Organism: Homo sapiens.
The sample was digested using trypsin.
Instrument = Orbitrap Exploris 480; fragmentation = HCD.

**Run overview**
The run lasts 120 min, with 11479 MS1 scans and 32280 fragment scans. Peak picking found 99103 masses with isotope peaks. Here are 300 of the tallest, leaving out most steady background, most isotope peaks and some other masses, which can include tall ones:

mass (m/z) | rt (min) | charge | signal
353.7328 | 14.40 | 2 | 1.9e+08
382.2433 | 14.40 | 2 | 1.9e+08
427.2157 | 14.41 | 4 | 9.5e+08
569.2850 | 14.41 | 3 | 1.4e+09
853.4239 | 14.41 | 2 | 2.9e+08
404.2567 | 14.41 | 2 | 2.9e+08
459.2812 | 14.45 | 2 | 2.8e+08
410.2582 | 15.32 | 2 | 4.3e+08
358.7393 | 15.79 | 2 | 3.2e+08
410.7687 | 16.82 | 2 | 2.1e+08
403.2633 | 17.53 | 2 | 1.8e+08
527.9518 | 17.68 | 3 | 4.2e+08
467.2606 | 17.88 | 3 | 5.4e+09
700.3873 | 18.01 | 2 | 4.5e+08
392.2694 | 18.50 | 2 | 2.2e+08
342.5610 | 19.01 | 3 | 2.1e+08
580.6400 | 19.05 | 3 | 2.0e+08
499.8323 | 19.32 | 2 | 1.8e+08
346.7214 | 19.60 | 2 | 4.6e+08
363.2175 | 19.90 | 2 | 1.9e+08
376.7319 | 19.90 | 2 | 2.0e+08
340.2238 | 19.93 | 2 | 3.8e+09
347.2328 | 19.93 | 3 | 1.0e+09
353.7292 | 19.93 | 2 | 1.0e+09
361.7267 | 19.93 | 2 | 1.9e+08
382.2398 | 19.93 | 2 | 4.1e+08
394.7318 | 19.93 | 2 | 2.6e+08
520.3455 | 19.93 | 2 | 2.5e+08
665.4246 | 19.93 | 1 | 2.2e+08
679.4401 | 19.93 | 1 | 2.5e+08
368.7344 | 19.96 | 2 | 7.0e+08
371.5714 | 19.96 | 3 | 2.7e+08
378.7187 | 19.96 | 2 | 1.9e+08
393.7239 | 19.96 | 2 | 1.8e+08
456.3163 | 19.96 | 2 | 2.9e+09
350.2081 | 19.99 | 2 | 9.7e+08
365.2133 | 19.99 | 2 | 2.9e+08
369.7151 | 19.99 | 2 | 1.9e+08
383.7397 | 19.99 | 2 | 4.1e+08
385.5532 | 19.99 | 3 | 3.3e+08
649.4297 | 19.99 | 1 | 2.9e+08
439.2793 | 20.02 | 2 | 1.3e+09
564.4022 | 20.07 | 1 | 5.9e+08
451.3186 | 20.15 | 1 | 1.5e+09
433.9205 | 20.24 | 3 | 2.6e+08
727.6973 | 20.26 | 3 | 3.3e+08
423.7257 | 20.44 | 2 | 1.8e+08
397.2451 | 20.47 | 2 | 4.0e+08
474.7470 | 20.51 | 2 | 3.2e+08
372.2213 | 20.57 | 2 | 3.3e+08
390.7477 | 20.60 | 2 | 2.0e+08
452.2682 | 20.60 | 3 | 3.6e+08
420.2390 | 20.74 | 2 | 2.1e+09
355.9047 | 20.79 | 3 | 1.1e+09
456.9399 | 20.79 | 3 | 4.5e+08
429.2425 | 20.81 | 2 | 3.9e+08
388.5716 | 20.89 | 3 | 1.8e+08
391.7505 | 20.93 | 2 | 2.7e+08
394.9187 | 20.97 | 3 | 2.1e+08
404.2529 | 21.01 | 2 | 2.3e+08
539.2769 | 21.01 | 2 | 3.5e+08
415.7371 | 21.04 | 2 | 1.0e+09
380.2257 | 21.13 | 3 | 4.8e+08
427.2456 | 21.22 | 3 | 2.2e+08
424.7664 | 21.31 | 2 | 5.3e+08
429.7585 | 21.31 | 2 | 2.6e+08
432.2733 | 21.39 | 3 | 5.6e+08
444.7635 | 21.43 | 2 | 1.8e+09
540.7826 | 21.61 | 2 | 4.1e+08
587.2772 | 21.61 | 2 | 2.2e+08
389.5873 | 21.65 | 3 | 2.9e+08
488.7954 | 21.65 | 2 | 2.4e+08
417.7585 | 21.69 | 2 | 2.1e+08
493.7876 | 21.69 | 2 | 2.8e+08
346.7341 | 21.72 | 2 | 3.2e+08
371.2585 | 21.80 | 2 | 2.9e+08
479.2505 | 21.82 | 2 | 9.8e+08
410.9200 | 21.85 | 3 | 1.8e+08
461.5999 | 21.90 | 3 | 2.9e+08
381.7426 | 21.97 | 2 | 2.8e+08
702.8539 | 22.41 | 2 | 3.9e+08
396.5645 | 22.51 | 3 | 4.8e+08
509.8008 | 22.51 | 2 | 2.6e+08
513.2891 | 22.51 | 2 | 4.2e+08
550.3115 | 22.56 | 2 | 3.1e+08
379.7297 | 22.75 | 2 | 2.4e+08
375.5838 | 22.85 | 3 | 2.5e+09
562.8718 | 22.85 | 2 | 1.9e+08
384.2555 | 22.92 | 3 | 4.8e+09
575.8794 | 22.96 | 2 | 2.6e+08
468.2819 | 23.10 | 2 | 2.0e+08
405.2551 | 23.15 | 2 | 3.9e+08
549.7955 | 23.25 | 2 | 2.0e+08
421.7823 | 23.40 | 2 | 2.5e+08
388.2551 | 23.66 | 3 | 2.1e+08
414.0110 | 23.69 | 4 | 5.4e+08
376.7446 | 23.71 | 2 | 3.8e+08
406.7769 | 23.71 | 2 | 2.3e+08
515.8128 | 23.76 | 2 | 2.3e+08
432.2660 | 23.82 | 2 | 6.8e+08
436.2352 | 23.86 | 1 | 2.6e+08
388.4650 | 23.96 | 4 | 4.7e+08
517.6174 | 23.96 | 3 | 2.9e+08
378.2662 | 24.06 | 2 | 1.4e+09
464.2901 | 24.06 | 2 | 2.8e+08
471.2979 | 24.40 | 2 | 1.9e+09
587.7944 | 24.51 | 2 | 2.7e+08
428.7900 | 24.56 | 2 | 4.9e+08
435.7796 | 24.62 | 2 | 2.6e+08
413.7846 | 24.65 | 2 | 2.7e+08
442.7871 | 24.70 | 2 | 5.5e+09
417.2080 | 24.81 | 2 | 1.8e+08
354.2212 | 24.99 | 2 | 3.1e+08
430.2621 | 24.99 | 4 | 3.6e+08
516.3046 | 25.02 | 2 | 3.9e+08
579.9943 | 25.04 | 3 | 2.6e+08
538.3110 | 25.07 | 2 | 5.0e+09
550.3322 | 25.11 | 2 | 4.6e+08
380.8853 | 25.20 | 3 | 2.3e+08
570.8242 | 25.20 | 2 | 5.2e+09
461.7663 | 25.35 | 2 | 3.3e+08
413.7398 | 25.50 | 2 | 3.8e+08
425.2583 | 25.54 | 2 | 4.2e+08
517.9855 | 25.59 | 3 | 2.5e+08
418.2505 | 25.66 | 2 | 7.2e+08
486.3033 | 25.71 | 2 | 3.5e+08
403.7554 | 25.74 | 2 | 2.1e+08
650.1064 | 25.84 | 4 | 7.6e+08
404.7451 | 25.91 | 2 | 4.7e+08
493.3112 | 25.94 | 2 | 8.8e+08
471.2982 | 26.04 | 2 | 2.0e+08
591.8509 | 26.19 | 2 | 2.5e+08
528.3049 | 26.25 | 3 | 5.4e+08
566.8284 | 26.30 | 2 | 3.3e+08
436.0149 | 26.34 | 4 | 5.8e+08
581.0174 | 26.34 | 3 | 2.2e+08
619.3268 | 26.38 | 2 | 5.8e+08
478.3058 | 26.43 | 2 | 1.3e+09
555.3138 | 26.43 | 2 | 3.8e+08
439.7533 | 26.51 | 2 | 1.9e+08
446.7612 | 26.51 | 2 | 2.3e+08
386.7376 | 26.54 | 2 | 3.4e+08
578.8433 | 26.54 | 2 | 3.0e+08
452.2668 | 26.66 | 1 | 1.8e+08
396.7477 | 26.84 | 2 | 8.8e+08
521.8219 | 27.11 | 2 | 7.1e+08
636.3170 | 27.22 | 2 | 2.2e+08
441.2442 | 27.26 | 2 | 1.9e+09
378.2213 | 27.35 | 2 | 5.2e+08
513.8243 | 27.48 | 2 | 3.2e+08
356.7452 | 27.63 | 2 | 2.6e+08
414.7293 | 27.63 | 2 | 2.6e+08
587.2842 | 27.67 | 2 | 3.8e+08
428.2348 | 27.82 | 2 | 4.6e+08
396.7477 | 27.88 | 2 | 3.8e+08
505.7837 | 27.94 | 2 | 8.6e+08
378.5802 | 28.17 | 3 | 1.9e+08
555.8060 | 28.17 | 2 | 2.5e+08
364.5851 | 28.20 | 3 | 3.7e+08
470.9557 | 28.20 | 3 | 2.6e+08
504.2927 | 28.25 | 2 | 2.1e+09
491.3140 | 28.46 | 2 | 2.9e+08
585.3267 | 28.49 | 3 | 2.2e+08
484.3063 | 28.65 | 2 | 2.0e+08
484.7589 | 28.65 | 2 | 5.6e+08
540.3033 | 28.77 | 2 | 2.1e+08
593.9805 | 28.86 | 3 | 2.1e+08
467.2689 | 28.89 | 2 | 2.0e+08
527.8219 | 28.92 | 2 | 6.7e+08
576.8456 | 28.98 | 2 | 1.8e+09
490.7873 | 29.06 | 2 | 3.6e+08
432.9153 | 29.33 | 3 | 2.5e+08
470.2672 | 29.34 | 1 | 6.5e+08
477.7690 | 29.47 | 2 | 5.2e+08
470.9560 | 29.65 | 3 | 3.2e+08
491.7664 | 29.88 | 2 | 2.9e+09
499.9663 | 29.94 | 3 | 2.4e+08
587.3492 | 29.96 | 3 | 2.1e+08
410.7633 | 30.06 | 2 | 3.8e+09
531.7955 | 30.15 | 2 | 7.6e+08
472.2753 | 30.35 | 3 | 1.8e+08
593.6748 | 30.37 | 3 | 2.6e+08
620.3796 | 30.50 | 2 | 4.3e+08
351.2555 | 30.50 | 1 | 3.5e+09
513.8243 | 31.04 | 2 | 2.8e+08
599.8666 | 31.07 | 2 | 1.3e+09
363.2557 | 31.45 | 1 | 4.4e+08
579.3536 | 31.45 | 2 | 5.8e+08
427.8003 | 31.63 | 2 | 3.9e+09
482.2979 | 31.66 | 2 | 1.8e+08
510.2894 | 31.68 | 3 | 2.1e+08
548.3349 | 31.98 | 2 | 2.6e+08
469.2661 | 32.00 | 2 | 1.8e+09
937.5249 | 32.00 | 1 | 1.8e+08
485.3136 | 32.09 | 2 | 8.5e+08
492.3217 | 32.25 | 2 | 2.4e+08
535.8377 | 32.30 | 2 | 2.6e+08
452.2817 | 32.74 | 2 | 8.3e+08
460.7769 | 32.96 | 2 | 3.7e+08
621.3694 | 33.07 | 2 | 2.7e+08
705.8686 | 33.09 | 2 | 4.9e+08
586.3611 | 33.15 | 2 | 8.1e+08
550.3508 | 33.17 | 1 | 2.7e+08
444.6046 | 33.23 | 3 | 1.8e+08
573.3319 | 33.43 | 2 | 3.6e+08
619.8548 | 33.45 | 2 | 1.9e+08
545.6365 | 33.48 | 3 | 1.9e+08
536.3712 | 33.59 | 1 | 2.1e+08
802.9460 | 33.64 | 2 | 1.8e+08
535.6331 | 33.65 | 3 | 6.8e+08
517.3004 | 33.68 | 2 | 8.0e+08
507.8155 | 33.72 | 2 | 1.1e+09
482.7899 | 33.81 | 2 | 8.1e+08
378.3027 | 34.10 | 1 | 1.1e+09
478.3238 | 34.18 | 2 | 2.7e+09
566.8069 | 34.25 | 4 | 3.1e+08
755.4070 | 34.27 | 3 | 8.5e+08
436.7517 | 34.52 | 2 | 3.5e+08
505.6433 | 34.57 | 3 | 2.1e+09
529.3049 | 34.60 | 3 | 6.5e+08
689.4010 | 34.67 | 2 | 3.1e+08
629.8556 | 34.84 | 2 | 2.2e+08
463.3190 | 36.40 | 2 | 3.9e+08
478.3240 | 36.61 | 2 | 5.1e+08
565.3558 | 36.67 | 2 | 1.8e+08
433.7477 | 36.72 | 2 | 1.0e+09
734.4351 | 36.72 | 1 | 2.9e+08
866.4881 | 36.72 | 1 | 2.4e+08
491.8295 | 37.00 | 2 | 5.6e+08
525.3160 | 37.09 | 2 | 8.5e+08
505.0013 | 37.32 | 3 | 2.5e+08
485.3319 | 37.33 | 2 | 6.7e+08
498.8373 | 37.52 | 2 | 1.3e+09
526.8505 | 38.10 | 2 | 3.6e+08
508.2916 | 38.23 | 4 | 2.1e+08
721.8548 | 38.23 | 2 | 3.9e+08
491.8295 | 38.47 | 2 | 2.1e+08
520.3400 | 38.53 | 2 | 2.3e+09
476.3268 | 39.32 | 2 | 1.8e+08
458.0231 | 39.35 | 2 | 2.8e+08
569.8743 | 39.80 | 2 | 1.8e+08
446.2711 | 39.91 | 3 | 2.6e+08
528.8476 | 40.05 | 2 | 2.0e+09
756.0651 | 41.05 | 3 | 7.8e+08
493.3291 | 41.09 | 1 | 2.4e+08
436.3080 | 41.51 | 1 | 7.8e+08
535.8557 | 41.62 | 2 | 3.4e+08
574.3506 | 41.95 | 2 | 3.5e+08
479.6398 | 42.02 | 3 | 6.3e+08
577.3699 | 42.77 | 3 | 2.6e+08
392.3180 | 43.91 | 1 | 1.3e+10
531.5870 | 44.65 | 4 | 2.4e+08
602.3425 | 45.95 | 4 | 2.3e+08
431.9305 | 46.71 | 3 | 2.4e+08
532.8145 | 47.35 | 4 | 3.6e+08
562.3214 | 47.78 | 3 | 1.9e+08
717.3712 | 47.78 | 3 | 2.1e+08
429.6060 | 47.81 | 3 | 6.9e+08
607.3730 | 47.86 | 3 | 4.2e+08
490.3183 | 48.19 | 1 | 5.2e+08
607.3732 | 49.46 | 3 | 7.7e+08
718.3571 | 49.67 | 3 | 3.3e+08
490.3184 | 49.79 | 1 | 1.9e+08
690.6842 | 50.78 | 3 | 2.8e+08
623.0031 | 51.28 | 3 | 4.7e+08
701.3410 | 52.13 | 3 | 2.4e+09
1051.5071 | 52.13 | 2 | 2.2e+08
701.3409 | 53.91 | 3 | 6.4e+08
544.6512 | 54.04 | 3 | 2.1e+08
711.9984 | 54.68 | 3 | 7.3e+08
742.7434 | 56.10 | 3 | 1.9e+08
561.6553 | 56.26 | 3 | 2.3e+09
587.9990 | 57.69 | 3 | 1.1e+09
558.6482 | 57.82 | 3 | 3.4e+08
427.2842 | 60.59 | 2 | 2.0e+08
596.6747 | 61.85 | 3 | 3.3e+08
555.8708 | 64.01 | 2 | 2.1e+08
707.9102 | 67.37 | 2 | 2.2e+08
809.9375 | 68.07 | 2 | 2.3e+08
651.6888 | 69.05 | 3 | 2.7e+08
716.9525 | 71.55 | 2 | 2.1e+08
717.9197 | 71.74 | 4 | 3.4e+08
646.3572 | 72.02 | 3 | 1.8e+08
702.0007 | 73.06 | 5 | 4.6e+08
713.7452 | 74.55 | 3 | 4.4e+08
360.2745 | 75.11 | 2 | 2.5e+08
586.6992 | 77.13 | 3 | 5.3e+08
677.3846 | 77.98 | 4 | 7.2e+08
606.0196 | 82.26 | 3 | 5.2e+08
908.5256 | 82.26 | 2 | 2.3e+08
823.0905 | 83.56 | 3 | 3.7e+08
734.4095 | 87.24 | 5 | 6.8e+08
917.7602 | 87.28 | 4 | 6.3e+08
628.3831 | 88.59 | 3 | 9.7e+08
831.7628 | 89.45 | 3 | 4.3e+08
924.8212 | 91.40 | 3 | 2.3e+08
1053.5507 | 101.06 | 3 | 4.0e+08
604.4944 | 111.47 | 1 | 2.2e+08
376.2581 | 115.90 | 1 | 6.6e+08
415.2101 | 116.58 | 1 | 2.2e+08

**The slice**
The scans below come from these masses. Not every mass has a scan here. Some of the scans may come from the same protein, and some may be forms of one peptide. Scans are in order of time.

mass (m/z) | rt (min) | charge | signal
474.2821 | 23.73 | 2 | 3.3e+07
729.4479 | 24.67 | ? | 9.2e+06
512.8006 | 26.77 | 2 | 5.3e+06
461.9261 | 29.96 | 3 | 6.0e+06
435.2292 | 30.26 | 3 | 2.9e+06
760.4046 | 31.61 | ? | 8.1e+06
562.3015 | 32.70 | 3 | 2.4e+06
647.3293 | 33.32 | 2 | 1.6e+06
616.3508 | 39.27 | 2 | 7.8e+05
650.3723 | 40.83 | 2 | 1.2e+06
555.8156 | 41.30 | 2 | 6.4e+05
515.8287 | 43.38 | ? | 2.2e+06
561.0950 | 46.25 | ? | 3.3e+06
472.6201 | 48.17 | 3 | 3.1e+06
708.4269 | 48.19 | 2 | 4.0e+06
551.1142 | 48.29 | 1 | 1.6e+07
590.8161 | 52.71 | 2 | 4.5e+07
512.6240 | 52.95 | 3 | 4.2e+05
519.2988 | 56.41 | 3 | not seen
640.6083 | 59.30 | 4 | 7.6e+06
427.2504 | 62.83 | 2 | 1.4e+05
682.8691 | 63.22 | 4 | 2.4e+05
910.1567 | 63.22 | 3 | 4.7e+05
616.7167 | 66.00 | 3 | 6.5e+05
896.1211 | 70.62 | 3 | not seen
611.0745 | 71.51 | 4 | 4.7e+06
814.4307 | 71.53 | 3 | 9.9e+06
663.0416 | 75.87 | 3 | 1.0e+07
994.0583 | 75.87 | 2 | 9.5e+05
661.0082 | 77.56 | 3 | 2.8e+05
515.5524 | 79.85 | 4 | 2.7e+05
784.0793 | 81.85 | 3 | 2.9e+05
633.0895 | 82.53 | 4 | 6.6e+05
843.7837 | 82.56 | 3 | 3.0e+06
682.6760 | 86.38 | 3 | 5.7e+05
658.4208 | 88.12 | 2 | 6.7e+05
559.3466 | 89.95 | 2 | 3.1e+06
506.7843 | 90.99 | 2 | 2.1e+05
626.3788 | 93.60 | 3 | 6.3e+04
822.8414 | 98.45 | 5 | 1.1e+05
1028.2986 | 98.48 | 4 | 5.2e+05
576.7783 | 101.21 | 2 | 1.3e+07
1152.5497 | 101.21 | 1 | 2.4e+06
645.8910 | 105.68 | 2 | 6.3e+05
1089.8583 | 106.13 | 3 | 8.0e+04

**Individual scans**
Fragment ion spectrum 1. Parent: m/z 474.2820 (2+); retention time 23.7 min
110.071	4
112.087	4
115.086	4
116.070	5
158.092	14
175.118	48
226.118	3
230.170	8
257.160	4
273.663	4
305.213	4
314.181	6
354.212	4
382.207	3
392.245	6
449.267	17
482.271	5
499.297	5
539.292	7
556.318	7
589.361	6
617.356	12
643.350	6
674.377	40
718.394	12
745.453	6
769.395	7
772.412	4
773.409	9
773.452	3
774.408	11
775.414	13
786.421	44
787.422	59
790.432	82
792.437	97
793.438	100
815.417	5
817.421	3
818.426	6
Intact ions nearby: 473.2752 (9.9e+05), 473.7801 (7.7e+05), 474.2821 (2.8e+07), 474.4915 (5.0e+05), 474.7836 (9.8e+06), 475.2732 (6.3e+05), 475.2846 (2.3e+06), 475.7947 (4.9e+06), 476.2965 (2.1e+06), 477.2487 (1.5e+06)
Likeliest peptide: [+304.2071]-SGPAVGR 60%; [+304.2071]-SGPAGVR 30%
The peaks leave doubt about the order of one residue pair.
What each peak is (first sequence):
112.09  imm. R-NH3
158.09  y1-NH3
175.12  y1
305.21  cleaved tag
314.18  y3-NH3
392.25  b1
449.27  b2
482.27  y5-NH3
499.30  y5
539.29  y6-NH3
556.32  y6
589.36  a4
617.36  b4
745.45  a6
773.45  b6

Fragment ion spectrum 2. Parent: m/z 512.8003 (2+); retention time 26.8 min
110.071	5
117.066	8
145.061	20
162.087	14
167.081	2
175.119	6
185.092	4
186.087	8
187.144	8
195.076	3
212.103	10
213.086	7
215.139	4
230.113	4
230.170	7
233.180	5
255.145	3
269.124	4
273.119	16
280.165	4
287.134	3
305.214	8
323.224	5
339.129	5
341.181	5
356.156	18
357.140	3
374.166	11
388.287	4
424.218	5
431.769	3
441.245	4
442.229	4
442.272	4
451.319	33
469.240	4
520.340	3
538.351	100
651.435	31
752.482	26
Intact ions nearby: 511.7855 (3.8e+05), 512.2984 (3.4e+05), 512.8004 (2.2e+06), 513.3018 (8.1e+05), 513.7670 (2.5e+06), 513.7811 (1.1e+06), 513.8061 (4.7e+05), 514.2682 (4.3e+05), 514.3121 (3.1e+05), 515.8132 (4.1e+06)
Likeliest peptide: SGQTLSK[+304.2071] 98%
What each peak is:
117.07  a2
145.06  b2
186.09  internal GQ
187.14  internal TL-CO
212.10  internal QT-H2O
215.14  internal TL
230.11  internal QT
269.12  internal GQT-H2O
273.12  b3
287.13  internal GQT
305.21  cleaved tag
356.16  b4-H2O
357.14  b4-NH3
374.17  b4
431.77  y5-H2O^2+
451.32  y1
469.24  b5-H2O
520.34  y2-H2O
538.35  y2
651.44  y3
752.48  y4

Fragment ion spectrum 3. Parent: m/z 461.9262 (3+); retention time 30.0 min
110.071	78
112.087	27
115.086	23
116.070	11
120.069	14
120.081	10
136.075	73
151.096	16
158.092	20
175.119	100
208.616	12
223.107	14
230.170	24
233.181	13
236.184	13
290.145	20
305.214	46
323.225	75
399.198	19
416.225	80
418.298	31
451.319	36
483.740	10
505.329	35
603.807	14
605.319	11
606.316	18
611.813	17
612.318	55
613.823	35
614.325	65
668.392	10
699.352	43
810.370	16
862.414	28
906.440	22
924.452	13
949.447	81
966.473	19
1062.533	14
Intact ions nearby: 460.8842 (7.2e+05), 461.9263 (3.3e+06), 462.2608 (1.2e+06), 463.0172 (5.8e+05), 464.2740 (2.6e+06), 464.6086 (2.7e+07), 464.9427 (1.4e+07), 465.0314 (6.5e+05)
Likeliest peptide: [+304.2071]-LSYSGRPGSR 99%
What each peak is:
112.09  imm. R-NH3
136.08  imm. Y
158.09  y1-NH3
175.12  y1
208.62  y4^2+
305.21  cleaved tag
399.20  y4-NH3
416.23  y4
418.30  b1
483.74  y9^2+
505.33  b2
612.32  y6-NH3
668.39  b3
699.35  y7-NH3
862.41  y8-NH3
949.45  y9-NH3
966.47  y9

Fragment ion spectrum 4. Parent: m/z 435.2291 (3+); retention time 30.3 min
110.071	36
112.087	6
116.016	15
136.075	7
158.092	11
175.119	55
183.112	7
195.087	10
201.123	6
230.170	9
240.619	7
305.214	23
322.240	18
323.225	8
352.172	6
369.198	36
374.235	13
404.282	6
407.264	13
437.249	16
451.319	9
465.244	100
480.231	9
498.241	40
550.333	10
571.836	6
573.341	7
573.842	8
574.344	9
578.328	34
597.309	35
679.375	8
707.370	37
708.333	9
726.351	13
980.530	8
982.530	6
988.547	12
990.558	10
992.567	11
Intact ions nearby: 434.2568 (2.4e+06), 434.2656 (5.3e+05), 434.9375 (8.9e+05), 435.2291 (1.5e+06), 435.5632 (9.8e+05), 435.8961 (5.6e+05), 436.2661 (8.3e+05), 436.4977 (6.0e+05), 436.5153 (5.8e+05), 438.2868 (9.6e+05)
Likeliest peptide: [+304.2071]-C[+57.0215]LEVEGHR 99%
What each peak is:
110.07  imm. H
112.09  imm. R-NH3
158.09  y1-NH3
175.12  y1
195.09  internal GH
240.62  y4-H2O^2+
305.21  cleaved tag
352.17  y3-NH3
369.20  y3
437.25  a1
465.24  b1
480.23  y4-H2O
498.24  y4
550.33  a2
578.33  b2
597.31  y5
679.38  a3
707.37  b3
726.35  y6

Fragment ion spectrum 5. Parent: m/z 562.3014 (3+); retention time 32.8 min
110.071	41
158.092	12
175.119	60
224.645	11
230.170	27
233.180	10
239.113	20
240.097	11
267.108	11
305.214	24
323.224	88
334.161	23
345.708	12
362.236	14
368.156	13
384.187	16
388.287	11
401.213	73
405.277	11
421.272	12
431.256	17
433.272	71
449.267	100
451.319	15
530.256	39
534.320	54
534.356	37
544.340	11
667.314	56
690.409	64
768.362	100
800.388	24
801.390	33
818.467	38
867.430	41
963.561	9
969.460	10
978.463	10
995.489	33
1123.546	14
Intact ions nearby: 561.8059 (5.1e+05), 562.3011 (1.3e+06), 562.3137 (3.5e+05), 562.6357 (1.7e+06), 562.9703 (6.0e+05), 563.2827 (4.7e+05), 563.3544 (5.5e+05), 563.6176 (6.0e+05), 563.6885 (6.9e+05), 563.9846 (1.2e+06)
Likeliest peptide: [+304.2071]-GSIQQVTHEPER 99%
What each peak is:
110.07  imm. H
158.09  y1-NH3
175.12  y1
239.11  internal TH
267.11  internal HE
305.21  cleaved tag
334.16  y5^2+
362.24  b1
368.16  internal THE
384.19  y3-NH3
401.21  y3
421.27  a2
431.26  b2-H2O
449.27  b2
530.26  y4
534.36  a3
544.34  b3-H2O
667.31  y5
690.41  b4
768.36  y6
818.47  b5
867.43  y7
978.46  y8-NH3
995.49  y8
1123.55  y9

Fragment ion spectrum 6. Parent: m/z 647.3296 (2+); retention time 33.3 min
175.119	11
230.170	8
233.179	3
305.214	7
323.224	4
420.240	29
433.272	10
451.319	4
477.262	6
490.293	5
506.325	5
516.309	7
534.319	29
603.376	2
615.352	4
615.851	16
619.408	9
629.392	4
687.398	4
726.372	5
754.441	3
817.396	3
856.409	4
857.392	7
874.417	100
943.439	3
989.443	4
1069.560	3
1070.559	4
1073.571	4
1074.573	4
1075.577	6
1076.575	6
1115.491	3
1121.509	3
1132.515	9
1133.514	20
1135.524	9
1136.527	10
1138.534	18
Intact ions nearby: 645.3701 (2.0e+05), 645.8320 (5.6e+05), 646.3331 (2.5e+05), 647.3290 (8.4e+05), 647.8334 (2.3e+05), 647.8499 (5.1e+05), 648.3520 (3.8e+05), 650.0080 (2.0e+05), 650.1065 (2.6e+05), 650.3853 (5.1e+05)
Likeliest peptide: [+304.2071]-N[+0.9840]GPLSC[+57.0215]GQR 98%
What each peak is:
175.12  y1
305.21  cleaved tag
420.24  b1
477.26  b2
687.40  b4
817.40  y7
856.41  y8-H2O
857.39  y8-NH3
874.42  y8

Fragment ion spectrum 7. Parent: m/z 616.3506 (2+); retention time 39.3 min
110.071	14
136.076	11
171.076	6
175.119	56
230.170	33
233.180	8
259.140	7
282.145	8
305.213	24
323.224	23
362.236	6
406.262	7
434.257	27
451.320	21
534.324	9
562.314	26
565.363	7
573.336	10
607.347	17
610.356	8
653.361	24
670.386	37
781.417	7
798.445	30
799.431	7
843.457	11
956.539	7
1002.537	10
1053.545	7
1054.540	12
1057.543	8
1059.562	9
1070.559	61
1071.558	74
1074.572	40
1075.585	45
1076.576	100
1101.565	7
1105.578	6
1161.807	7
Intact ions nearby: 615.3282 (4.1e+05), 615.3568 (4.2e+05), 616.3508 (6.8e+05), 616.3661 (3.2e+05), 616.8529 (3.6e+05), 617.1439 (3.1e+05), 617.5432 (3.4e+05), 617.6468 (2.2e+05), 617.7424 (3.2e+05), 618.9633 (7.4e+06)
Likeliest peptide: [+304.2071]-EQPPSLTR 99%
What each peak is:
175.12  y1
259.14  y2-NH3
282.15  internal PPS
305.21  cleaved tag
406.26  a1
434.26  b1
534.32  a2
562.31  b2
573.34  y5
607.35  precursor-H2O^2+
653.36  y6-NH3
670.39  y6
781.42  y7-NH3
798.45  y7
843.46  b5
956.54  b6

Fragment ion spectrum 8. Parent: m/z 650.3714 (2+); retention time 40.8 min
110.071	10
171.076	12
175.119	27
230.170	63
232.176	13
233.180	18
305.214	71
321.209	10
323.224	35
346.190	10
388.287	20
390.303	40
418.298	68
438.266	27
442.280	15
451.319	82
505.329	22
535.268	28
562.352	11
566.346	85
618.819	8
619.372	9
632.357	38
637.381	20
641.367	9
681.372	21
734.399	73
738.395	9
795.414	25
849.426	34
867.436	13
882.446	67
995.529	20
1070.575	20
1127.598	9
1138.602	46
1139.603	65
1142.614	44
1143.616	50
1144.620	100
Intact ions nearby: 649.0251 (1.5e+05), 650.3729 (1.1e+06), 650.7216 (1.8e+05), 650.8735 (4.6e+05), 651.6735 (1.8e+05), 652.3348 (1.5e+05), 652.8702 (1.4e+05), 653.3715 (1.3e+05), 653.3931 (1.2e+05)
Likeliest peptide: [+304.2071]-ISGGN[+0.9840]DK[+304.2071] 99%
What each peak is:
305.21  cleaved tag
390.30  a1
418.30  b1
451.32  y1
505.33  b2
562.35  b3
566.35  y2
619.37  b4
641.37  precursor-H2O^2+
681.37  y3
734.40  b5
738.40  y4
795.41  y5
849.43  b6
882.45  y6

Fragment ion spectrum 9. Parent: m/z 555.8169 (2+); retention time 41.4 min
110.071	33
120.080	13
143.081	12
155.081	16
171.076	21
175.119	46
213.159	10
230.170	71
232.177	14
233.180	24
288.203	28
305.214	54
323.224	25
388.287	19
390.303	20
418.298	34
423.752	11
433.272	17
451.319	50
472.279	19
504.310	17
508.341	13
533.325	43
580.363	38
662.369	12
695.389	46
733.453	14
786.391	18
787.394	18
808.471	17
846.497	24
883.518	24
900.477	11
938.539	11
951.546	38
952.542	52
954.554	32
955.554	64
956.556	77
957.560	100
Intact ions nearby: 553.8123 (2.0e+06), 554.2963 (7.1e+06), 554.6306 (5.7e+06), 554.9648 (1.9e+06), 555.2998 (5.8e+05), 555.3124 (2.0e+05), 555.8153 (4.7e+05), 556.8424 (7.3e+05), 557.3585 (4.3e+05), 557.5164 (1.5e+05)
Likeliest peptide: no confident match

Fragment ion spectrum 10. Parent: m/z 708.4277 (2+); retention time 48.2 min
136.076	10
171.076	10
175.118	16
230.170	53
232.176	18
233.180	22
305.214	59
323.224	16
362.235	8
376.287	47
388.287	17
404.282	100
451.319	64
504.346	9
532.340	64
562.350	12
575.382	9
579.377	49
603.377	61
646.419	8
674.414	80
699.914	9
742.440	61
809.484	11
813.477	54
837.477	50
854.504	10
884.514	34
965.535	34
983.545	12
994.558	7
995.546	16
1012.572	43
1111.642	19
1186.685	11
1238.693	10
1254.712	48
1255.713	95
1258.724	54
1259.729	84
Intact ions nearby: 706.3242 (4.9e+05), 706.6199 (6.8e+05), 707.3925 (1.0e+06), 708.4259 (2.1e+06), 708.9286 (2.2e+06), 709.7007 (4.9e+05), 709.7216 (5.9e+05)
Likeliest peptide: [+304.2071]-VQAAYQK[+304.2071] 99%
What each peak is:
136.08  imm. Y
305.21  cleaved tag
376.29  a1
404.28  b1
451.32  y1
504.35  a2
532.34  b2
562.35  y2-NH3
575.38  a3
579.38  y2
603.38  b3
646.42  a4
674.41  b4
699.91  precursor-NH3^2+
742.44  y3
809.48  a5
813.48  y4
837.48  b5
884.51  y5
965.54  b6
995.55  y6-NH3
1012.57  y6

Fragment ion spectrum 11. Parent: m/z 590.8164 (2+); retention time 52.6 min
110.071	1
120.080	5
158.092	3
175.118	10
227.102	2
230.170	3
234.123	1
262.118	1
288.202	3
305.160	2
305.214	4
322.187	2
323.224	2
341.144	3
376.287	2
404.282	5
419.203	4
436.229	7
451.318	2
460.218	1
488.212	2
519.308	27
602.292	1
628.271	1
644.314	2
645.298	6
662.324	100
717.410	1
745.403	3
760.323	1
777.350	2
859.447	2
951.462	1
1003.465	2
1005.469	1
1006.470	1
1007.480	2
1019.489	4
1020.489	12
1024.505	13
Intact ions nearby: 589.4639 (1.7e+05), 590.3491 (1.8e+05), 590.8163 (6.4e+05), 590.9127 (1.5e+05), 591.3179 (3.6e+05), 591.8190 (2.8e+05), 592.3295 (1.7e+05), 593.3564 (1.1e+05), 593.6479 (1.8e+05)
Likeliest peptide: [+304.2071]-VDPENFR 98%
What each peak is:
120.08  imm. F
158.09  y1-NH3
175.12  y1
227.10  internal PE
234.12  internal NF-CO
262.12  internal NF
305.16  y2-NH3
305.21  cleaved tag
322.19  y2
341.14  internal PEN
376.29  a1
404.28  b1
419.20  y3-NH3
436.23  y3
488.21  internal PENF
519.31  b2
644.31  y5-H2O
645.30  y5-NH3
662.32  y5
717.41  a4
745.40  b4
760.32  y6-NH3
777.35  y6
859.45  b5

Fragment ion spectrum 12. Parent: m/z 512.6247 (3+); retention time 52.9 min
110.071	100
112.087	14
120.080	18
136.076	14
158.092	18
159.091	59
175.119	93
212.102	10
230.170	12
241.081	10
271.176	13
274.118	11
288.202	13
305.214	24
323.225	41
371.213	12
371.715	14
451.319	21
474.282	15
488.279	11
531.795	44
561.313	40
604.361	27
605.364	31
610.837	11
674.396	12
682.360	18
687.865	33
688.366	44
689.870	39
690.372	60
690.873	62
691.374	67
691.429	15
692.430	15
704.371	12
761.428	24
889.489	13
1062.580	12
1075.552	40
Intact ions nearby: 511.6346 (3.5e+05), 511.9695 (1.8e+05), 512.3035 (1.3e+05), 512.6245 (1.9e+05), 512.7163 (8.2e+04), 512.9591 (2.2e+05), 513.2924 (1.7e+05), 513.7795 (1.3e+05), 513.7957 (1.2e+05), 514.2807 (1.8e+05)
Likeliest peptide: [+304.2071]-RGEQSISWLR 99%
What each peak is:
112.09  imm. R-NH3
158.09  y1-NH3
159.09  imm. W
175.12  y1
271.18  y2-NH3
288.20  y2
305.21  cleaved tag
474.28  y3
488.28  b6^2+
531.80  b7^2+
561.31  y4
674.40  y5
761.43  y6
889.49  y7
1062.58  b7
1075.55  y9

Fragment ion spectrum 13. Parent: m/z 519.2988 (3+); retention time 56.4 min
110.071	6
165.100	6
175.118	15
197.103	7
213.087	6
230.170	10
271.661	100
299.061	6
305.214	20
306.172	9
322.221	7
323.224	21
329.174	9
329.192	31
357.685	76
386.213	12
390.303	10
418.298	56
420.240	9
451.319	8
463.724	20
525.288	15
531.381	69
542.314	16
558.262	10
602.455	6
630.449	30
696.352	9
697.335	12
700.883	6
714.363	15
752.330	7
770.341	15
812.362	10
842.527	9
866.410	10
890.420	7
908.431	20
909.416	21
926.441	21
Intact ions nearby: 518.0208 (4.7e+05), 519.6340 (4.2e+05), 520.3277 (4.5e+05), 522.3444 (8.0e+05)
Likeliest peptide: [+304.2071]-LLVPDGDGRPGR 99%
What each peak is:
165.10  y3^2+
175.12  y1
213.09  internal PD
271.66  y5^2+
305.21  cleaved tag
329.17  y6^2+
329.19  y3
357.69  y7^2+
390.30  a1
418.30  b1
463.72  y9^2+
525.29  y5-NH3
531.38  b2
542.31  y5
602.46  a3
630.45  b3
696.35  y7-H2O
697.34  y7-NH3
714.36  y7
812.36  y8-NH3
842.53  b5
908.43  y9-H2O
909.42  y9-NH3
926.44  y9

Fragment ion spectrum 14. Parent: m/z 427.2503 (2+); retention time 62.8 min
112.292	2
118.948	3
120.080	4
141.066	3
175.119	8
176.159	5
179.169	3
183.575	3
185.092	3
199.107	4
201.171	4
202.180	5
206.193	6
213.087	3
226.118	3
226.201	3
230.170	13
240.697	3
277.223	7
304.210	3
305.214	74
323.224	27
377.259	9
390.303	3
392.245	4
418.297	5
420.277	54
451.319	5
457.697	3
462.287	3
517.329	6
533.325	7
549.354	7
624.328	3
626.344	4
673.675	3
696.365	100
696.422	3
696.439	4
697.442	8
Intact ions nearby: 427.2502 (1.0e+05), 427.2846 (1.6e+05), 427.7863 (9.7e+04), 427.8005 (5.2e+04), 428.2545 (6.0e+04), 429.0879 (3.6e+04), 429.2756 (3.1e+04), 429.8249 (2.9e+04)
Likeliest peptide: unidentified

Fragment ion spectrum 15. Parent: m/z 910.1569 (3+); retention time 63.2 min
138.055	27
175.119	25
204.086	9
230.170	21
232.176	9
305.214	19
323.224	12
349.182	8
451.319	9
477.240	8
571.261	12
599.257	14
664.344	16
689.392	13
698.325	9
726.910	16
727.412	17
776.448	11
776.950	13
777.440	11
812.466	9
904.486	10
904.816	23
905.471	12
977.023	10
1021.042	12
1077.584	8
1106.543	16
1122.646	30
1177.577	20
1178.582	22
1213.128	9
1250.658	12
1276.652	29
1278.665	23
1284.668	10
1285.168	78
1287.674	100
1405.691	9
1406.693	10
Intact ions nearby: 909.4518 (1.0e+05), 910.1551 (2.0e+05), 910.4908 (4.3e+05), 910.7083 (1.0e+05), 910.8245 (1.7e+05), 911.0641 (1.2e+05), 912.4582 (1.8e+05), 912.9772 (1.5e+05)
Likeliest peptide: [+304.2071]-TEELNK[+304.2071]EVASNSELVQSSR 99%
What each peak is:
175.12  y1
305.21  cleaved tag
349.18  y3
477.24  y4
664.34  b3
689.39  y6
726.91  b7^2+
727.41  b7^2+ iso1
776.45  b8^2+
776.95  b8^2+ iso1
777.44  b4
904.49  precursor-NH3^3+
904.82  precursor-NH3^3+ iso1
905.47  y8
1106.54  y10
1177.58  y11
1178.58  y11 iso1
1276.65  y12
1405.69  y13
1406.69  y13 iso1

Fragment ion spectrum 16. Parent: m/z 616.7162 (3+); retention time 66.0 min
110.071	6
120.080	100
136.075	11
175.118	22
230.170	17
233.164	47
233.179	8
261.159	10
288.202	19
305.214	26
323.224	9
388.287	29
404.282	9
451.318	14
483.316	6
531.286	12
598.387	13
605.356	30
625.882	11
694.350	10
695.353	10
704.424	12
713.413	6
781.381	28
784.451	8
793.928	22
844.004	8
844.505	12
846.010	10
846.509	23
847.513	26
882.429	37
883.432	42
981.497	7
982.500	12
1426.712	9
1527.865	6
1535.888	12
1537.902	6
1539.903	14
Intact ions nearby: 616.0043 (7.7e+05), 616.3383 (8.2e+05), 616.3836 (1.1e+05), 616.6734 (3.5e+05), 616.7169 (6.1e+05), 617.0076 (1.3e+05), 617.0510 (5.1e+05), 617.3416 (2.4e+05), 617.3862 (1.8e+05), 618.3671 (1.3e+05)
Likeliest peptide: [+304.2071]-VK[+304.2071]EVADFK[+304.2071] 99%
What each peak is:
120.08  imm. F
305.21  cleaved tag
404.28  b1
451.32  y1
483.32  b3^2+
598.39  y2
625.88  b6^2+
713.41  y3
784.45  y4

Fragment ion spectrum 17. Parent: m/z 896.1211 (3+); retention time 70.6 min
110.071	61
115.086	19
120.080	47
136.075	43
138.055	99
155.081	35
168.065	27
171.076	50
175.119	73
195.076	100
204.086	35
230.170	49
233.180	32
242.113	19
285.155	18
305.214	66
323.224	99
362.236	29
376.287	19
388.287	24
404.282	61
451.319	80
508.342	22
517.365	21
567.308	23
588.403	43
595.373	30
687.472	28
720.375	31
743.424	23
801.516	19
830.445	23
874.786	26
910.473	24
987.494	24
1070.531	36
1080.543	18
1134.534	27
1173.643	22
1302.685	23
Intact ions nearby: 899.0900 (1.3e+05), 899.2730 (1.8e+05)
Likeliest peptide: [+304.2071]-VLAVNQEN[+0.9840]EHLM[+15.9949]EDYEK[+304.2071] 80%; [+304.2071]-VLAVNQ[+0.9840]ENEHLM[+15.9949]EDYEK[+304.2071] 15%
Positional isomers that this scan does not fully resolve.
What each peak is (first sequence):
110.07  imm. H
136.08  imm. Y
285.16  internal AVN
305.21  cleaved tag
376.29  a1
404.28  b1
451.32  y1
517.37  b2
588.40  b3
687.47  b4
720.38  b10^2+
743.42  y3
801.52  b5
874.79  precursor-CH4SO^3+
987.49  y5
1070.53  y6-CH4SO
1134.53  y6
1173.64  b8
1302.69  b9

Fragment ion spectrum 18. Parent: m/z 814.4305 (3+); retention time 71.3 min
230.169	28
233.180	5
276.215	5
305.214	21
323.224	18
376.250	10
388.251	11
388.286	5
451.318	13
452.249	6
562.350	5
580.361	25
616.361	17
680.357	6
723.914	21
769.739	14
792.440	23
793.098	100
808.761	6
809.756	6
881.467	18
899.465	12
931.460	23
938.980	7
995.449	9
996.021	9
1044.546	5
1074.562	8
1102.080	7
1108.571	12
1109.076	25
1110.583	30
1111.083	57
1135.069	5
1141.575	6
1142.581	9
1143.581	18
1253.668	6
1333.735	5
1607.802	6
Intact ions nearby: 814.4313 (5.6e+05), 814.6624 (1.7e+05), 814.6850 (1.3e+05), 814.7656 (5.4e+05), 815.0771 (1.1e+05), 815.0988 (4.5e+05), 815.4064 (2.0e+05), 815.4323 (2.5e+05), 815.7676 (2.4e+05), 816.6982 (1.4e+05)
Likeliest peptide: [+304.2071]-M[+15.9949]LDAEDIVNTARPDEK[+304.2071] 99%
What each peak is:
305.21  cleaved tag
451.32  y1
452.25  b1
562.35  y2-H2O
580.36  y2
616.36  b3-CH4SO
680.36  b3
723.91  y10^2+
792.44  y4
793.10  precursor-CH4SO^3+
808.76  precursor-NH3^3+
881.47  y13^2+
931.46  b14^2+
938.98  y14^2+
1044.55  b7-CH4SO
1333.74  y9

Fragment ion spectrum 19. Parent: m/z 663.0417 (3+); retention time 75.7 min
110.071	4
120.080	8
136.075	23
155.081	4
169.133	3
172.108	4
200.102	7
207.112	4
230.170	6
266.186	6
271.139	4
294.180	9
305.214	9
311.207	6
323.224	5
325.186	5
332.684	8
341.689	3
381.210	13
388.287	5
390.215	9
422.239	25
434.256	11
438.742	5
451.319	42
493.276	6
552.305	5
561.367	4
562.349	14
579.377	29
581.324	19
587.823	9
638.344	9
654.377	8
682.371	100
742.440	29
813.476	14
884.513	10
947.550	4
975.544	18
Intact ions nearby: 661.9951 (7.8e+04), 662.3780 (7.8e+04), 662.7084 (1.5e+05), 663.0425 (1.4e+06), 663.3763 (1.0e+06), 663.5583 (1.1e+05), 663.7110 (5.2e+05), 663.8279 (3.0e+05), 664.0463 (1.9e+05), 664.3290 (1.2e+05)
Relative to scan 10, this peptide measures about 571.26 Da heavier. Shared peaks include that scan's y1, y2, y3, y4 and y5. Shifted by that mass: scan 10's b1 to 975.54 (b6 here).
Likeliest peptide: [+304.2071]-EFTPPVQAAYQK[+304.2071] 99%
What each peak is:
120.08  imm. F
136.08  imm. Y
172.11  internal QA-CO
200.10  internal QA
271.14  internal QAA
294.18  internal PPV
305.21  cleaved tag
325.19  internal PVQ
422.24  internal PPVQ
434.26  b1
451.32  y1
493.28  internal PPVQA
561.37  y2-H2O
562.35  y2-NH3
579.38  y2
581.32  b2
654.38  a3
682.37  b3
742.44  y3
813.48  y4
884.51  y5
947.55  a6
975.54  b6

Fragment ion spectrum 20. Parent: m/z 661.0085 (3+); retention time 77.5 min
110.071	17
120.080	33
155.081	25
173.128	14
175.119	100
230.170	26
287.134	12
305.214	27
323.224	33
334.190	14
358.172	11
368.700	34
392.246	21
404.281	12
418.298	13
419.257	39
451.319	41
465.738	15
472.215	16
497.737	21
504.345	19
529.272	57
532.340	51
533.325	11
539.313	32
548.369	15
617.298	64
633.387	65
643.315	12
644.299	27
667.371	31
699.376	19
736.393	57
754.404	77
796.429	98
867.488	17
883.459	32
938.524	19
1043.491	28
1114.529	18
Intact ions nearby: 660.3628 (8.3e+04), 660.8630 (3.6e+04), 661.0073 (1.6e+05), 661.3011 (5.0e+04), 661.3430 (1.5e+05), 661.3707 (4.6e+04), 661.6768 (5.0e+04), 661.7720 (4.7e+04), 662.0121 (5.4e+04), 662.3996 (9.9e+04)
Likeliest peptide: [+304.2071]-SFQSLAC[+57.0215]SPGLPAADR 99%
What each peak is:
120.08  imm. F
155.08  internal PG
175.12  y1
305.21  cleaved tag
392.25  b1
529.27  y5
539.31  b2
667.37  b3
699.38  y7
736.39  b4-H2O
754.40  b4
796.43  y8
867.49  b5
883.46  y9
938.52  b6
1043.49  y10
1114.53  y11

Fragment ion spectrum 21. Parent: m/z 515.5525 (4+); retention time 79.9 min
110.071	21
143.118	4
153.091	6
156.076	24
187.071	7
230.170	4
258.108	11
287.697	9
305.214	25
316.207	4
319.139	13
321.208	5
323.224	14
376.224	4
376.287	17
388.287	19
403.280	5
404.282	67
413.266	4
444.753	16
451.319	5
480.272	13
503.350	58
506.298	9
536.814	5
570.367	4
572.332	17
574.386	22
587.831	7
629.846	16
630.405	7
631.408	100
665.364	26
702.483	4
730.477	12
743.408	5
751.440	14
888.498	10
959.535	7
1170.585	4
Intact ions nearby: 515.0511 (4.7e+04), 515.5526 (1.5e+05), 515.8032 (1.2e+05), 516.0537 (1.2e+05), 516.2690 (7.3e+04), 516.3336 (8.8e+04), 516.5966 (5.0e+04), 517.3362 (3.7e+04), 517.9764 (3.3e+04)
Likeliest peptide: [+304.2071]-VVAGVAN[+0.9840]ALAHK[+304.2071]YH 99%
What each peak is:
110.07  imm. H
156.08  y1
187.07  internal AN[+0.9840]
258.11  internal AN[+0.9840]A
305.21  cleaved tag
319.14  y2
376.22  y3^2+
376.29  a1
404.28  b1
444.75  y4^2+
480.27  y5^2+
503.35  b2
536.81  y6^2+
570.37  internal HK[+304.2071]
572.33  y7^2+
574.39  b3
629.85  y8^2+
631.41  b4
665.36  y9^2+
702.48  a5
730.48  b5
743.41  y11^2+
751.44  y3
888.50  y4
959.54  y5

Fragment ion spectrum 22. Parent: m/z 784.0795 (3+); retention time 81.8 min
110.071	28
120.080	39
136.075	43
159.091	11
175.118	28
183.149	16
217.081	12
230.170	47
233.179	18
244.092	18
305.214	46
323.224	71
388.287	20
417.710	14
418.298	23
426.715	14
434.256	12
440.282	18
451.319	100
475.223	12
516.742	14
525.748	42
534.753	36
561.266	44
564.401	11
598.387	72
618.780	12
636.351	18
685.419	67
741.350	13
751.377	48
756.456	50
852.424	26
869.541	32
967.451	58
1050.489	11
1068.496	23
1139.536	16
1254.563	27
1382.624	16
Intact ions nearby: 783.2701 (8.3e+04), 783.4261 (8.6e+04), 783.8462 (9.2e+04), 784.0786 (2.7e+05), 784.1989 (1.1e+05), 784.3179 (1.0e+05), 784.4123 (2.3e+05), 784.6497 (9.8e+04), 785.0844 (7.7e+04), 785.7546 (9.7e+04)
Likeliest peptide: [+304.2071]-ETTDTDTADQVIASFK[+304.2071] 99%
What each peak is:
120.08  imm. F
217.08  internal TD
244.09  internal DQ
305.21  cleaved tag
434.26  b1
451.32  y1
598.39  y2
636.35  b3
685.42  y3
751.38  b4
756.46  y4
852.42  b5
869.54  y5
967.45  b6
1050.49  b7-H2O
1068.50  b7
1139.54  b8
1254.56  b9
1382.62  b10

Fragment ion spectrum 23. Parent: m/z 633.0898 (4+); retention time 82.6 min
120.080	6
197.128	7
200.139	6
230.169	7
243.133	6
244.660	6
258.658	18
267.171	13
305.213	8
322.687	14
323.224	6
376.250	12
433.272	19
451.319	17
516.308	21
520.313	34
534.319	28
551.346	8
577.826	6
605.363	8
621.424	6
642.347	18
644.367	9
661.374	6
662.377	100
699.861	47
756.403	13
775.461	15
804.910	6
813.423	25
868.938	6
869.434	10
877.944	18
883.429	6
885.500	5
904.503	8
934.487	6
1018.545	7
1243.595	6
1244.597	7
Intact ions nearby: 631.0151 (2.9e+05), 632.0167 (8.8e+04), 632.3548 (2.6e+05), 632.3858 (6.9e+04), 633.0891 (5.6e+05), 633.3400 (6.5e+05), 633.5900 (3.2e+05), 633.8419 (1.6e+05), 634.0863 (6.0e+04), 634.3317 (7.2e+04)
Likeliest peptide: [+304.2071]-AGTQIENIDEDFRDGLK[+304.2071] 99%
What each peak is:
120.08  imm. F
243.13  internal IE
305.21  cleaved tag
376.25  b1
433.27  b2
451.32  y1
516.31  b3-H2O
520.31  y6^2+
534.32  b3
577.83  y7^2+
621.42  y3
642.35  y8^2+
644.37  b4-H2O
662.38  b4
699.86  y9^2+
756.40  y10^2+
775.46  b5
804.91  y11-NH3^2+
813.42  y11^2+
868.94  y12-H2O^2+
869.43  y12-NH3^2+
877.94  y12^2+
904.50  b6
934.49  y13^2+
1018.55  b7

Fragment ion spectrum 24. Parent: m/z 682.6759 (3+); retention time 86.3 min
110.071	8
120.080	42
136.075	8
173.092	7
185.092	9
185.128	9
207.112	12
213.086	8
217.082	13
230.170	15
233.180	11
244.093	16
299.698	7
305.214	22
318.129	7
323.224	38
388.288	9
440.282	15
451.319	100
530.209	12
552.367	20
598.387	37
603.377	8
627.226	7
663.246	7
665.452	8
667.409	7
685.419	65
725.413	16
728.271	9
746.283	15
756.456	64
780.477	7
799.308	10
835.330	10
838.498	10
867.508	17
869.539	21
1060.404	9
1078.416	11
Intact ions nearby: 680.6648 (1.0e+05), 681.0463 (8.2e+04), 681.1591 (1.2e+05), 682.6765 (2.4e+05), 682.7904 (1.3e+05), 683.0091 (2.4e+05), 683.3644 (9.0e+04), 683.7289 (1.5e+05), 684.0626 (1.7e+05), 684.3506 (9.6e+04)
Against scan 22, the neutral mass is about 304.21 Da lighter. Recurring here: scan 22's y1, y2, y3, y4 and y5. Moved by the same mass: scan 22's b6 to 663.25, b8 to 835.33, b10 to 1078.42.
Likeliest peptide: ETTDTDTADQVIASFK[+304.2071] 99%
What each peak is:
120.08  imm. F
173.09  internal TA
185.13  internal IA
213.09  b2-H2O
217.08  internal TD
244.09  internal DQ
299.70  y2^2+
305.21  cleaved tag
318.13  internal TTD
451.32  y1
530.21  b5-H2O
598.39  y2
663.25  b6
667.41  y3-H2O
685.42  y3
746.28  b7-H2O
756.46  y4
835.33  b8
869.54  y5
1060.40  b10-H2O
1078.42  b10

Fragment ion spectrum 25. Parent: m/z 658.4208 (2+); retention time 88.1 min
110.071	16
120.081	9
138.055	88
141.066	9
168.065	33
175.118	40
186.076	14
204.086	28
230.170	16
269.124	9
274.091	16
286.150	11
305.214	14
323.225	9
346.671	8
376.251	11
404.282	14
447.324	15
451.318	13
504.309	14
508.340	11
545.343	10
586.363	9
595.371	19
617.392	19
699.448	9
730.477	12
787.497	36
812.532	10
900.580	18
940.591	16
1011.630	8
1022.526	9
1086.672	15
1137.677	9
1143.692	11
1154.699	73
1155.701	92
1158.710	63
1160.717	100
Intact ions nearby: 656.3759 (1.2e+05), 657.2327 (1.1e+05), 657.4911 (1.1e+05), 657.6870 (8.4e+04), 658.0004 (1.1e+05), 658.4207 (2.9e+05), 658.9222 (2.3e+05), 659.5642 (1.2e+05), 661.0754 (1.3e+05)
Likeliest peptide: [+304.2071]-AQLLGLIQR 99%
What each peak is:
175.12  y1
286.15  y2-NH3
305.21  cleaved tag
376.25  b1
504.31  b2
586.36  y5
617.39  b3
699.45  y6
730.48  b4
787.50  b5
812.53  y7
900.58  b6
940.59  y8

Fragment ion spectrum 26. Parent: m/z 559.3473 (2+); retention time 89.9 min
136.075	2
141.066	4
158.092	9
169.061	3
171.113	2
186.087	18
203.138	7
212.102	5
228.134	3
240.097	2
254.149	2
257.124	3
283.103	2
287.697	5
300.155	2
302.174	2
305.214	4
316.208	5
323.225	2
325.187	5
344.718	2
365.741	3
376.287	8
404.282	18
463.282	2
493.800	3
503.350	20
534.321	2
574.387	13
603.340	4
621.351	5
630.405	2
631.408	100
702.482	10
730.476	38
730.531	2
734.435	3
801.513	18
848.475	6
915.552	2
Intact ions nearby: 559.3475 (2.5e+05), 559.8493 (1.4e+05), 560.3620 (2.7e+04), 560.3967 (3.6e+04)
Compared with scan 21, this peptide measures about 941.50 Da lighter. Shared peaks include that scan's b1, b2, b3, b4 and b5.
Likeliest peptide: [+304.2071]-VVAGVANAL 99%
What each peak is:
158.09  internal AN-CO
171.11  internal VA
186.09  internal AN
203.14  y2
228.13  internal VAG
257.12  internal ANA
300.16  y3-NH3
305.21  cleaved tag
376.29  a1
404.28  b1
503.35  b2
574.39  b3
631.41  b4
702.48  a5
730.48  b5
801.51  b6
915.55  b7

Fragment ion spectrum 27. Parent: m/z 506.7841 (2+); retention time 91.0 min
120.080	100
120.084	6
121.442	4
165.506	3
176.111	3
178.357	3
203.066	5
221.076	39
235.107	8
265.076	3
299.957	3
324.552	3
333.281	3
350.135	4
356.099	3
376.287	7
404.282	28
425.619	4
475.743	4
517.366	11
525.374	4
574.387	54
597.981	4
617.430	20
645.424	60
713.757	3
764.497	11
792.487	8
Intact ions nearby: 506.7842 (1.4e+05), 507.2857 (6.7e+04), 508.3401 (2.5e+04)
Likeliest peptide: [+304.2071]-VLGAFSD 95%
What each peak is:
120.08  imm. F
203.07  y2-H2O
221.08  y2
235.11  internal FS
350.14  y3-H2O
376.29  a1
404.28  b1
517.37  b2
574.39  b3
617.43  a4
645.42  b4
764.50  a5
792.49  b5

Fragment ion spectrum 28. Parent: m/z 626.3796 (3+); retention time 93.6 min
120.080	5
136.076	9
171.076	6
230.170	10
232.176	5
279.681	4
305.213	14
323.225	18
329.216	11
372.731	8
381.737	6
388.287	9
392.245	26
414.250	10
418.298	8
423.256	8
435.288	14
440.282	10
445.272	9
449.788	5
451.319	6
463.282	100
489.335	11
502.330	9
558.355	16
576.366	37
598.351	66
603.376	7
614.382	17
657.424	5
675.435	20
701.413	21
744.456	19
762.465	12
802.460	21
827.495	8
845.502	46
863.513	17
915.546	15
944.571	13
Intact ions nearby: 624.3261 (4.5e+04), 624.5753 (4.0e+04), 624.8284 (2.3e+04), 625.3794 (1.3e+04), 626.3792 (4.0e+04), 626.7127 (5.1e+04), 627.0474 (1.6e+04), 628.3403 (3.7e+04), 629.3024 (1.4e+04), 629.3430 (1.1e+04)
Likeliest peptide: no peptide assigned

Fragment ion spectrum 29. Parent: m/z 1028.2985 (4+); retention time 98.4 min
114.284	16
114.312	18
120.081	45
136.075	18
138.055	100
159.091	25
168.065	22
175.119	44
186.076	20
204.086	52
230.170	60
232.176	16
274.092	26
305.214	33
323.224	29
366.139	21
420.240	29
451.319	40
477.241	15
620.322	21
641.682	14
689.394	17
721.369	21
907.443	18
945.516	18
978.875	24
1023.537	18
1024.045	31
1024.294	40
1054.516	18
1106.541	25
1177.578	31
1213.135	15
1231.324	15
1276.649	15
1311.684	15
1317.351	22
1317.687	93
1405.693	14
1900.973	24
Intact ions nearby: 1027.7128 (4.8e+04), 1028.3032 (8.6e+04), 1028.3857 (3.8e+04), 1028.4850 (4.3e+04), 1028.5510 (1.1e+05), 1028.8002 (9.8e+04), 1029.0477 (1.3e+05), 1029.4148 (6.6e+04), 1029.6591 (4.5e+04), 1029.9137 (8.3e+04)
Relative to scan 15, this peptide measures about 1381.72 Da heavier. Recurring here: that scan's y1, y4, y6, y10, y11, y12 and y13.
Likeliest peptide: [+304.2071]-DAETWFLSK[+304.2071]TEELNK[+304.2071]EVASNSELVQSSR 90%
What each peak is:
120.08  imm. F
159.09  imm. W
175.12  y1
305.21  cleaved tag
420.24  b1
477.24  y4
620.32  b3
689.39  y6
721.37  b4
907.44  b5
945.52  b16^3+
1023.54  b12^2+
1024.05  precursor-NH3^4+
1024.29  precursor-NH3^4+ iso1
1054.52  b6
1106.54  y10
1177.58  y11
1276.65  y12
1405.69  y13

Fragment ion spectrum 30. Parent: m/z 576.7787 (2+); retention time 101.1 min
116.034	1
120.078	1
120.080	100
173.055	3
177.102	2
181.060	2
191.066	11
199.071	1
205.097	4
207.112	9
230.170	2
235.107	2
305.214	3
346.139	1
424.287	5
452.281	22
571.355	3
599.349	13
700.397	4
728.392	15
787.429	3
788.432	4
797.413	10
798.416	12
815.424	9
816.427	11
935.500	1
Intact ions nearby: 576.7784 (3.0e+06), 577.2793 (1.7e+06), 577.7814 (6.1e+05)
Likeliest peptide: [+304.2071]-FFESFGD 98%
What each peak is:
116.03  y1-H2O
120.08  imm. F
173.06  y2-H2O
177.10  internal FG-CO
191.07  y2
205.10  internal FG
207.11  internal SF-CO
235.11  internal SF
305.21  cleaved tag
424.29  a1
452.28  b1
571.36  a2
599.35  b2
700.40  a3
728.39  b3
787.43  a4
797.41  b4-H2O
815.42  b4

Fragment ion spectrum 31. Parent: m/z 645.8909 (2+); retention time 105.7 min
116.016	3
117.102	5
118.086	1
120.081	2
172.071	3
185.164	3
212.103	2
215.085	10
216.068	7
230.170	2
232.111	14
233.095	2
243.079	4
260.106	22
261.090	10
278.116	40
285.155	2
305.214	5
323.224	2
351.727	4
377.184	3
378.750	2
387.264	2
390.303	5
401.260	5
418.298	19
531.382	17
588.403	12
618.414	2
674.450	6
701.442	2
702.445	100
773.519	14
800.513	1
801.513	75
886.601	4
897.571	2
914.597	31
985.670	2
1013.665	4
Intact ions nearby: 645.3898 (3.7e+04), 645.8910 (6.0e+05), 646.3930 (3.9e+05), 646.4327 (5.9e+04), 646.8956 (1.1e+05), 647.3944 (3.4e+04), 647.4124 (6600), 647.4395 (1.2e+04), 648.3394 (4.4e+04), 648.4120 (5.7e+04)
Likeliest peptide: [+304.2071]-LLGNVLVC[+57.0215]V 99%
What each peak is:
118.09  y1
172.07  internal GN
260.11  y2-H2O
278.12  y2
285.16  internal LGN
305.21  cleaved tag
377.18  y3
390.30  a1
418.30  b1
531.38  b2
588.40  b3
674.45  a4
702.45  b4
773.52  a5
801.51  b5
886.60  a6
897.57  b6-NH3
914.60  b6
985.67  a7
1013.67  b7

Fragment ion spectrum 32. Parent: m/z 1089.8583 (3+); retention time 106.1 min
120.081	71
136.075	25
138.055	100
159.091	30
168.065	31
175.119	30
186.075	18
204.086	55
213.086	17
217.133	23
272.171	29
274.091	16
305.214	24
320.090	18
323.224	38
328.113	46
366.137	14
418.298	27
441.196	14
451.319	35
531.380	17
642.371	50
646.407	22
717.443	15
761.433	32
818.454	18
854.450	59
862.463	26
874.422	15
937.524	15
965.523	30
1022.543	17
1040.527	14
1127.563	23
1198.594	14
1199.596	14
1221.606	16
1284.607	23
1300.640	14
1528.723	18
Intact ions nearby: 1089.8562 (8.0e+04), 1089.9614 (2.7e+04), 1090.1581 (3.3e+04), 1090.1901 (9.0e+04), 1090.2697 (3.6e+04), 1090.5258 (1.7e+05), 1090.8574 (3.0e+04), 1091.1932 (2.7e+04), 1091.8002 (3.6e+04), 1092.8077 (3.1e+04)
Likeliest peptide: [+304.2071]-LLDDGFGM[+15.9949]DPFPDDLTASWPDWALPR 99%
What each peak is:
120.08  imm. F
159.09  imm. W
175.12  y1
213.09  internal DP
272.17  y2
305.21  cleaved tag
320.09  internal GM[+15.9949]D
328.11  internal PDD
418.30  b1
441.20  internal PDDL
531.38  b2
642.37  y5
646.41  b3
761.43  b4
818.45  b5
854.45  y7
937.52  a6
965.52  b6
1022.54  b7
1040.53  y8
1127.56  y9
1198.59  y10
1199.60  y10 iso1
1284.61  b9
1528.72  b11

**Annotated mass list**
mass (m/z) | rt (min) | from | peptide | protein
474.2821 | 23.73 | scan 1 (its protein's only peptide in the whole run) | [+304.2071]-SGPAVGR (uncertain) | CCDC40 (or a close relative), if the peptide is right (rests on one peptide)
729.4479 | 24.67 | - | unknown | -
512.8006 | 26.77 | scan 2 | SGQTLSK[+304.2071] | PRG4
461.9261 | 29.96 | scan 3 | [+304.2071]-LSYSGRPGSR | PDLIM2
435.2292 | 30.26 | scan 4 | [+304.2071]-C[+57.0215]LEVEGHR | F12
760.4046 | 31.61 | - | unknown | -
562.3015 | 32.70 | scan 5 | [+304.2071]-GSIQQVTHEPER | METRNL
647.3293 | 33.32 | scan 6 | [+304.2071]-N[+0.9840]GPLSC[+57.0215]GQR | F12
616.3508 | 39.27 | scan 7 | [+304.2071]-EQPPSLTR | F12
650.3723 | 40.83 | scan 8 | [+304.2071]-ISGGN[+0.9840]DK[+304.2071] | RPS6
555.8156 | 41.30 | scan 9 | unknown | -
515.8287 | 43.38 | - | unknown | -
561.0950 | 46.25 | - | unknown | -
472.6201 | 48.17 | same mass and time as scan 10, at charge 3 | [+304.2071]-VQAAYQK[+304.2071] | HBB (or a close relative)
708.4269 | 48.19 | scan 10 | [+304.2071]-VQAAYQK[+304.2071] | HBB (or a close relative)
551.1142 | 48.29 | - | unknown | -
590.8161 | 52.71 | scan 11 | [+304.2071]-VDPENFR | HBB (or a close relative)
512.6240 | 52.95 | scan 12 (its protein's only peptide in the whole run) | [+304.2071]-RGEQSISWLR | MAMDC2 (rests on one peptide)
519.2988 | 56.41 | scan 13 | [+304.2071]-LLVPDGDGRPGR | METRNL
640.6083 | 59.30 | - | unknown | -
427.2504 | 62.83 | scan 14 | unknown | -
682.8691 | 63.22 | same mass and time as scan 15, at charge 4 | [+304.2071]-TEELNK[+304.2071]EVASNSELVQSSR | KRT16 (or a close relative), a contaminant
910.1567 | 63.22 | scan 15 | [+304.2071]-TEELNK[+304.2071]EVASNSELVQSSR | KRT16 (or a close relative), a contaminant
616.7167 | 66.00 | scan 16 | [+304.2071]-VK[+304.2071]EVADFK[+304.2071] | FLNC
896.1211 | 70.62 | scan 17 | [+304.2071]-VLAVNQEN[+0.9840]EHLM[+15.9949]EDYEK[+304.2071] (site uncertain) | ACTN4
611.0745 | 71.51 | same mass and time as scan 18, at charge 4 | [+304.2071]-M[+15.9949]LDAEDIVNTARPDEK[+304.2071] | ACTN4
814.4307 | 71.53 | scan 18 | [+304.2071]-M[+15.9949]LDAEDIVNTARPDEK[+304.2071] | ACTN4
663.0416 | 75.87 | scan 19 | [+304.2071]-EFTPPVQAAYQK[+304.2071] | HBB (or a close relative)
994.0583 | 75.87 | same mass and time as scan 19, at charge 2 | [+304.2071]-EFTPPVQAAYQK[+304.2071] | HBB (or a close relative)
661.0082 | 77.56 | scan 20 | [+304.2071]-SFQSLAC[+57.0215]SPGLPAADR | PDLIM2
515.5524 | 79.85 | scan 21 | [+304.2071]-VVAGVAN[+0.9840]ALAHK[+304.2071]YH | HBB (or a close relative)
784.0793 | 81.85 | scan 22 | [+304.2071]-ETTDTDTADQVIASFK[+304.2071] | ACTN4
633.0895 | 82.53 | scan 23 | [+304.2071]-AGTQIENIDEDFRDGLK[+304.2071] | ACTN4
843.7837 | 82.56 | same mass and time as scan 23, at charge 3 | [+304.2071]-AGTQIENIDEDFRDGLK[+304.2071] | ACTN4
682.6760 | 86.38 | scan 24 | ETTDTDTADQVIASFK[+304.2071] | ACTN4
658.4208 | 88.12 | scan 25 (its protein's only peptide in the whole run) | [+304.2071]-AQLLGLIQR | GIMAP4 (rests on one peptide)
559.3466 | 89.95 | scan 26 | [+304.2071]-VVAGVANAL | HBB (or a close relative)
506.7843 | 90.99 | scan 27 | [+304.2071]-VLGAFSD | HBB (or a close relative)
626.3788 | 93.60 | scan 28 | unknown | -
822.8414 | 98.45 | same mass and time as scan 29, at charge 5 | [+304.2071]-DAETWFLSK[+304.2071]TEELNK[+304.2071]EVASNSELVQSSR | KRT16 (or a close relative), a contaminant
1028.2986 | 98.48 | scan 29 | [+304.2071]-DAETWFLSK[+304.2071]TEELNK[+304.2071]EVASNSELVQSSR | KRT16 (or a close relative), a contaminant
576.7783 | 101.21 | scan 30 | [+304.2071]-FFESFGD | HBB (or a close relative)
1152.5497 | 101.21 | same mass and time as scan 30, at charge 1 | [+304.2071]-FFESFGD | HBB (or a close relative)
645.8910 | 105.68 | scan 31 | [+304.2071]-LLGNVLVC[+57.0215]V | HBB (or a close relative)
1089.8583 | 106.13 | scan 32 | [+304.2071]-LLDDGFGM[+15.9949]DPFPDDLTASWPDWALPR | HSPB8

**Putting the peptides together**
- Scans 3 and 20: 2 peptides of PDZ and LIM domain protein 2 (PDLIM2, Q96JY6). These scans cover residues 154-179 of its 352 residues.
- Scans 4, 6 and 7: 3 peptides of Coagulation factor XII (F12, P00748). These scans cover residues 189-196 and 346-362 of its 615 residues.
- Scans 5 and 13: 2 peptides of Meteorin-like protein (METRNL, Q641Q3). These scans cover residues 129-140 and 209-220 of its 311 residues.
- Scans 10, 11, 19, 21, 26, 27, 30 and 31: 8 peptides of Hemoglobin subunit beta (HBB, P68871). These scans cover residues 42-48, 68-74, 99-114 and 122-147 of its 147 residues. 6 of the peptides could also come from a close relative.
- Scans 15 and 29: 2 peptides of Keratin, type I cytoskeletal 16 (KRT16, P08779), a common contaminant. These scans cover residues 303-330 of its 473 residues.
- Scans 17, 18, 22, 23 and 24: 4 peptides of Alpha-actinin-4 (ACTN4, O43707). These scans cover residues 67-83, 240-255, 284-300 and 838-853 of its 911 residues.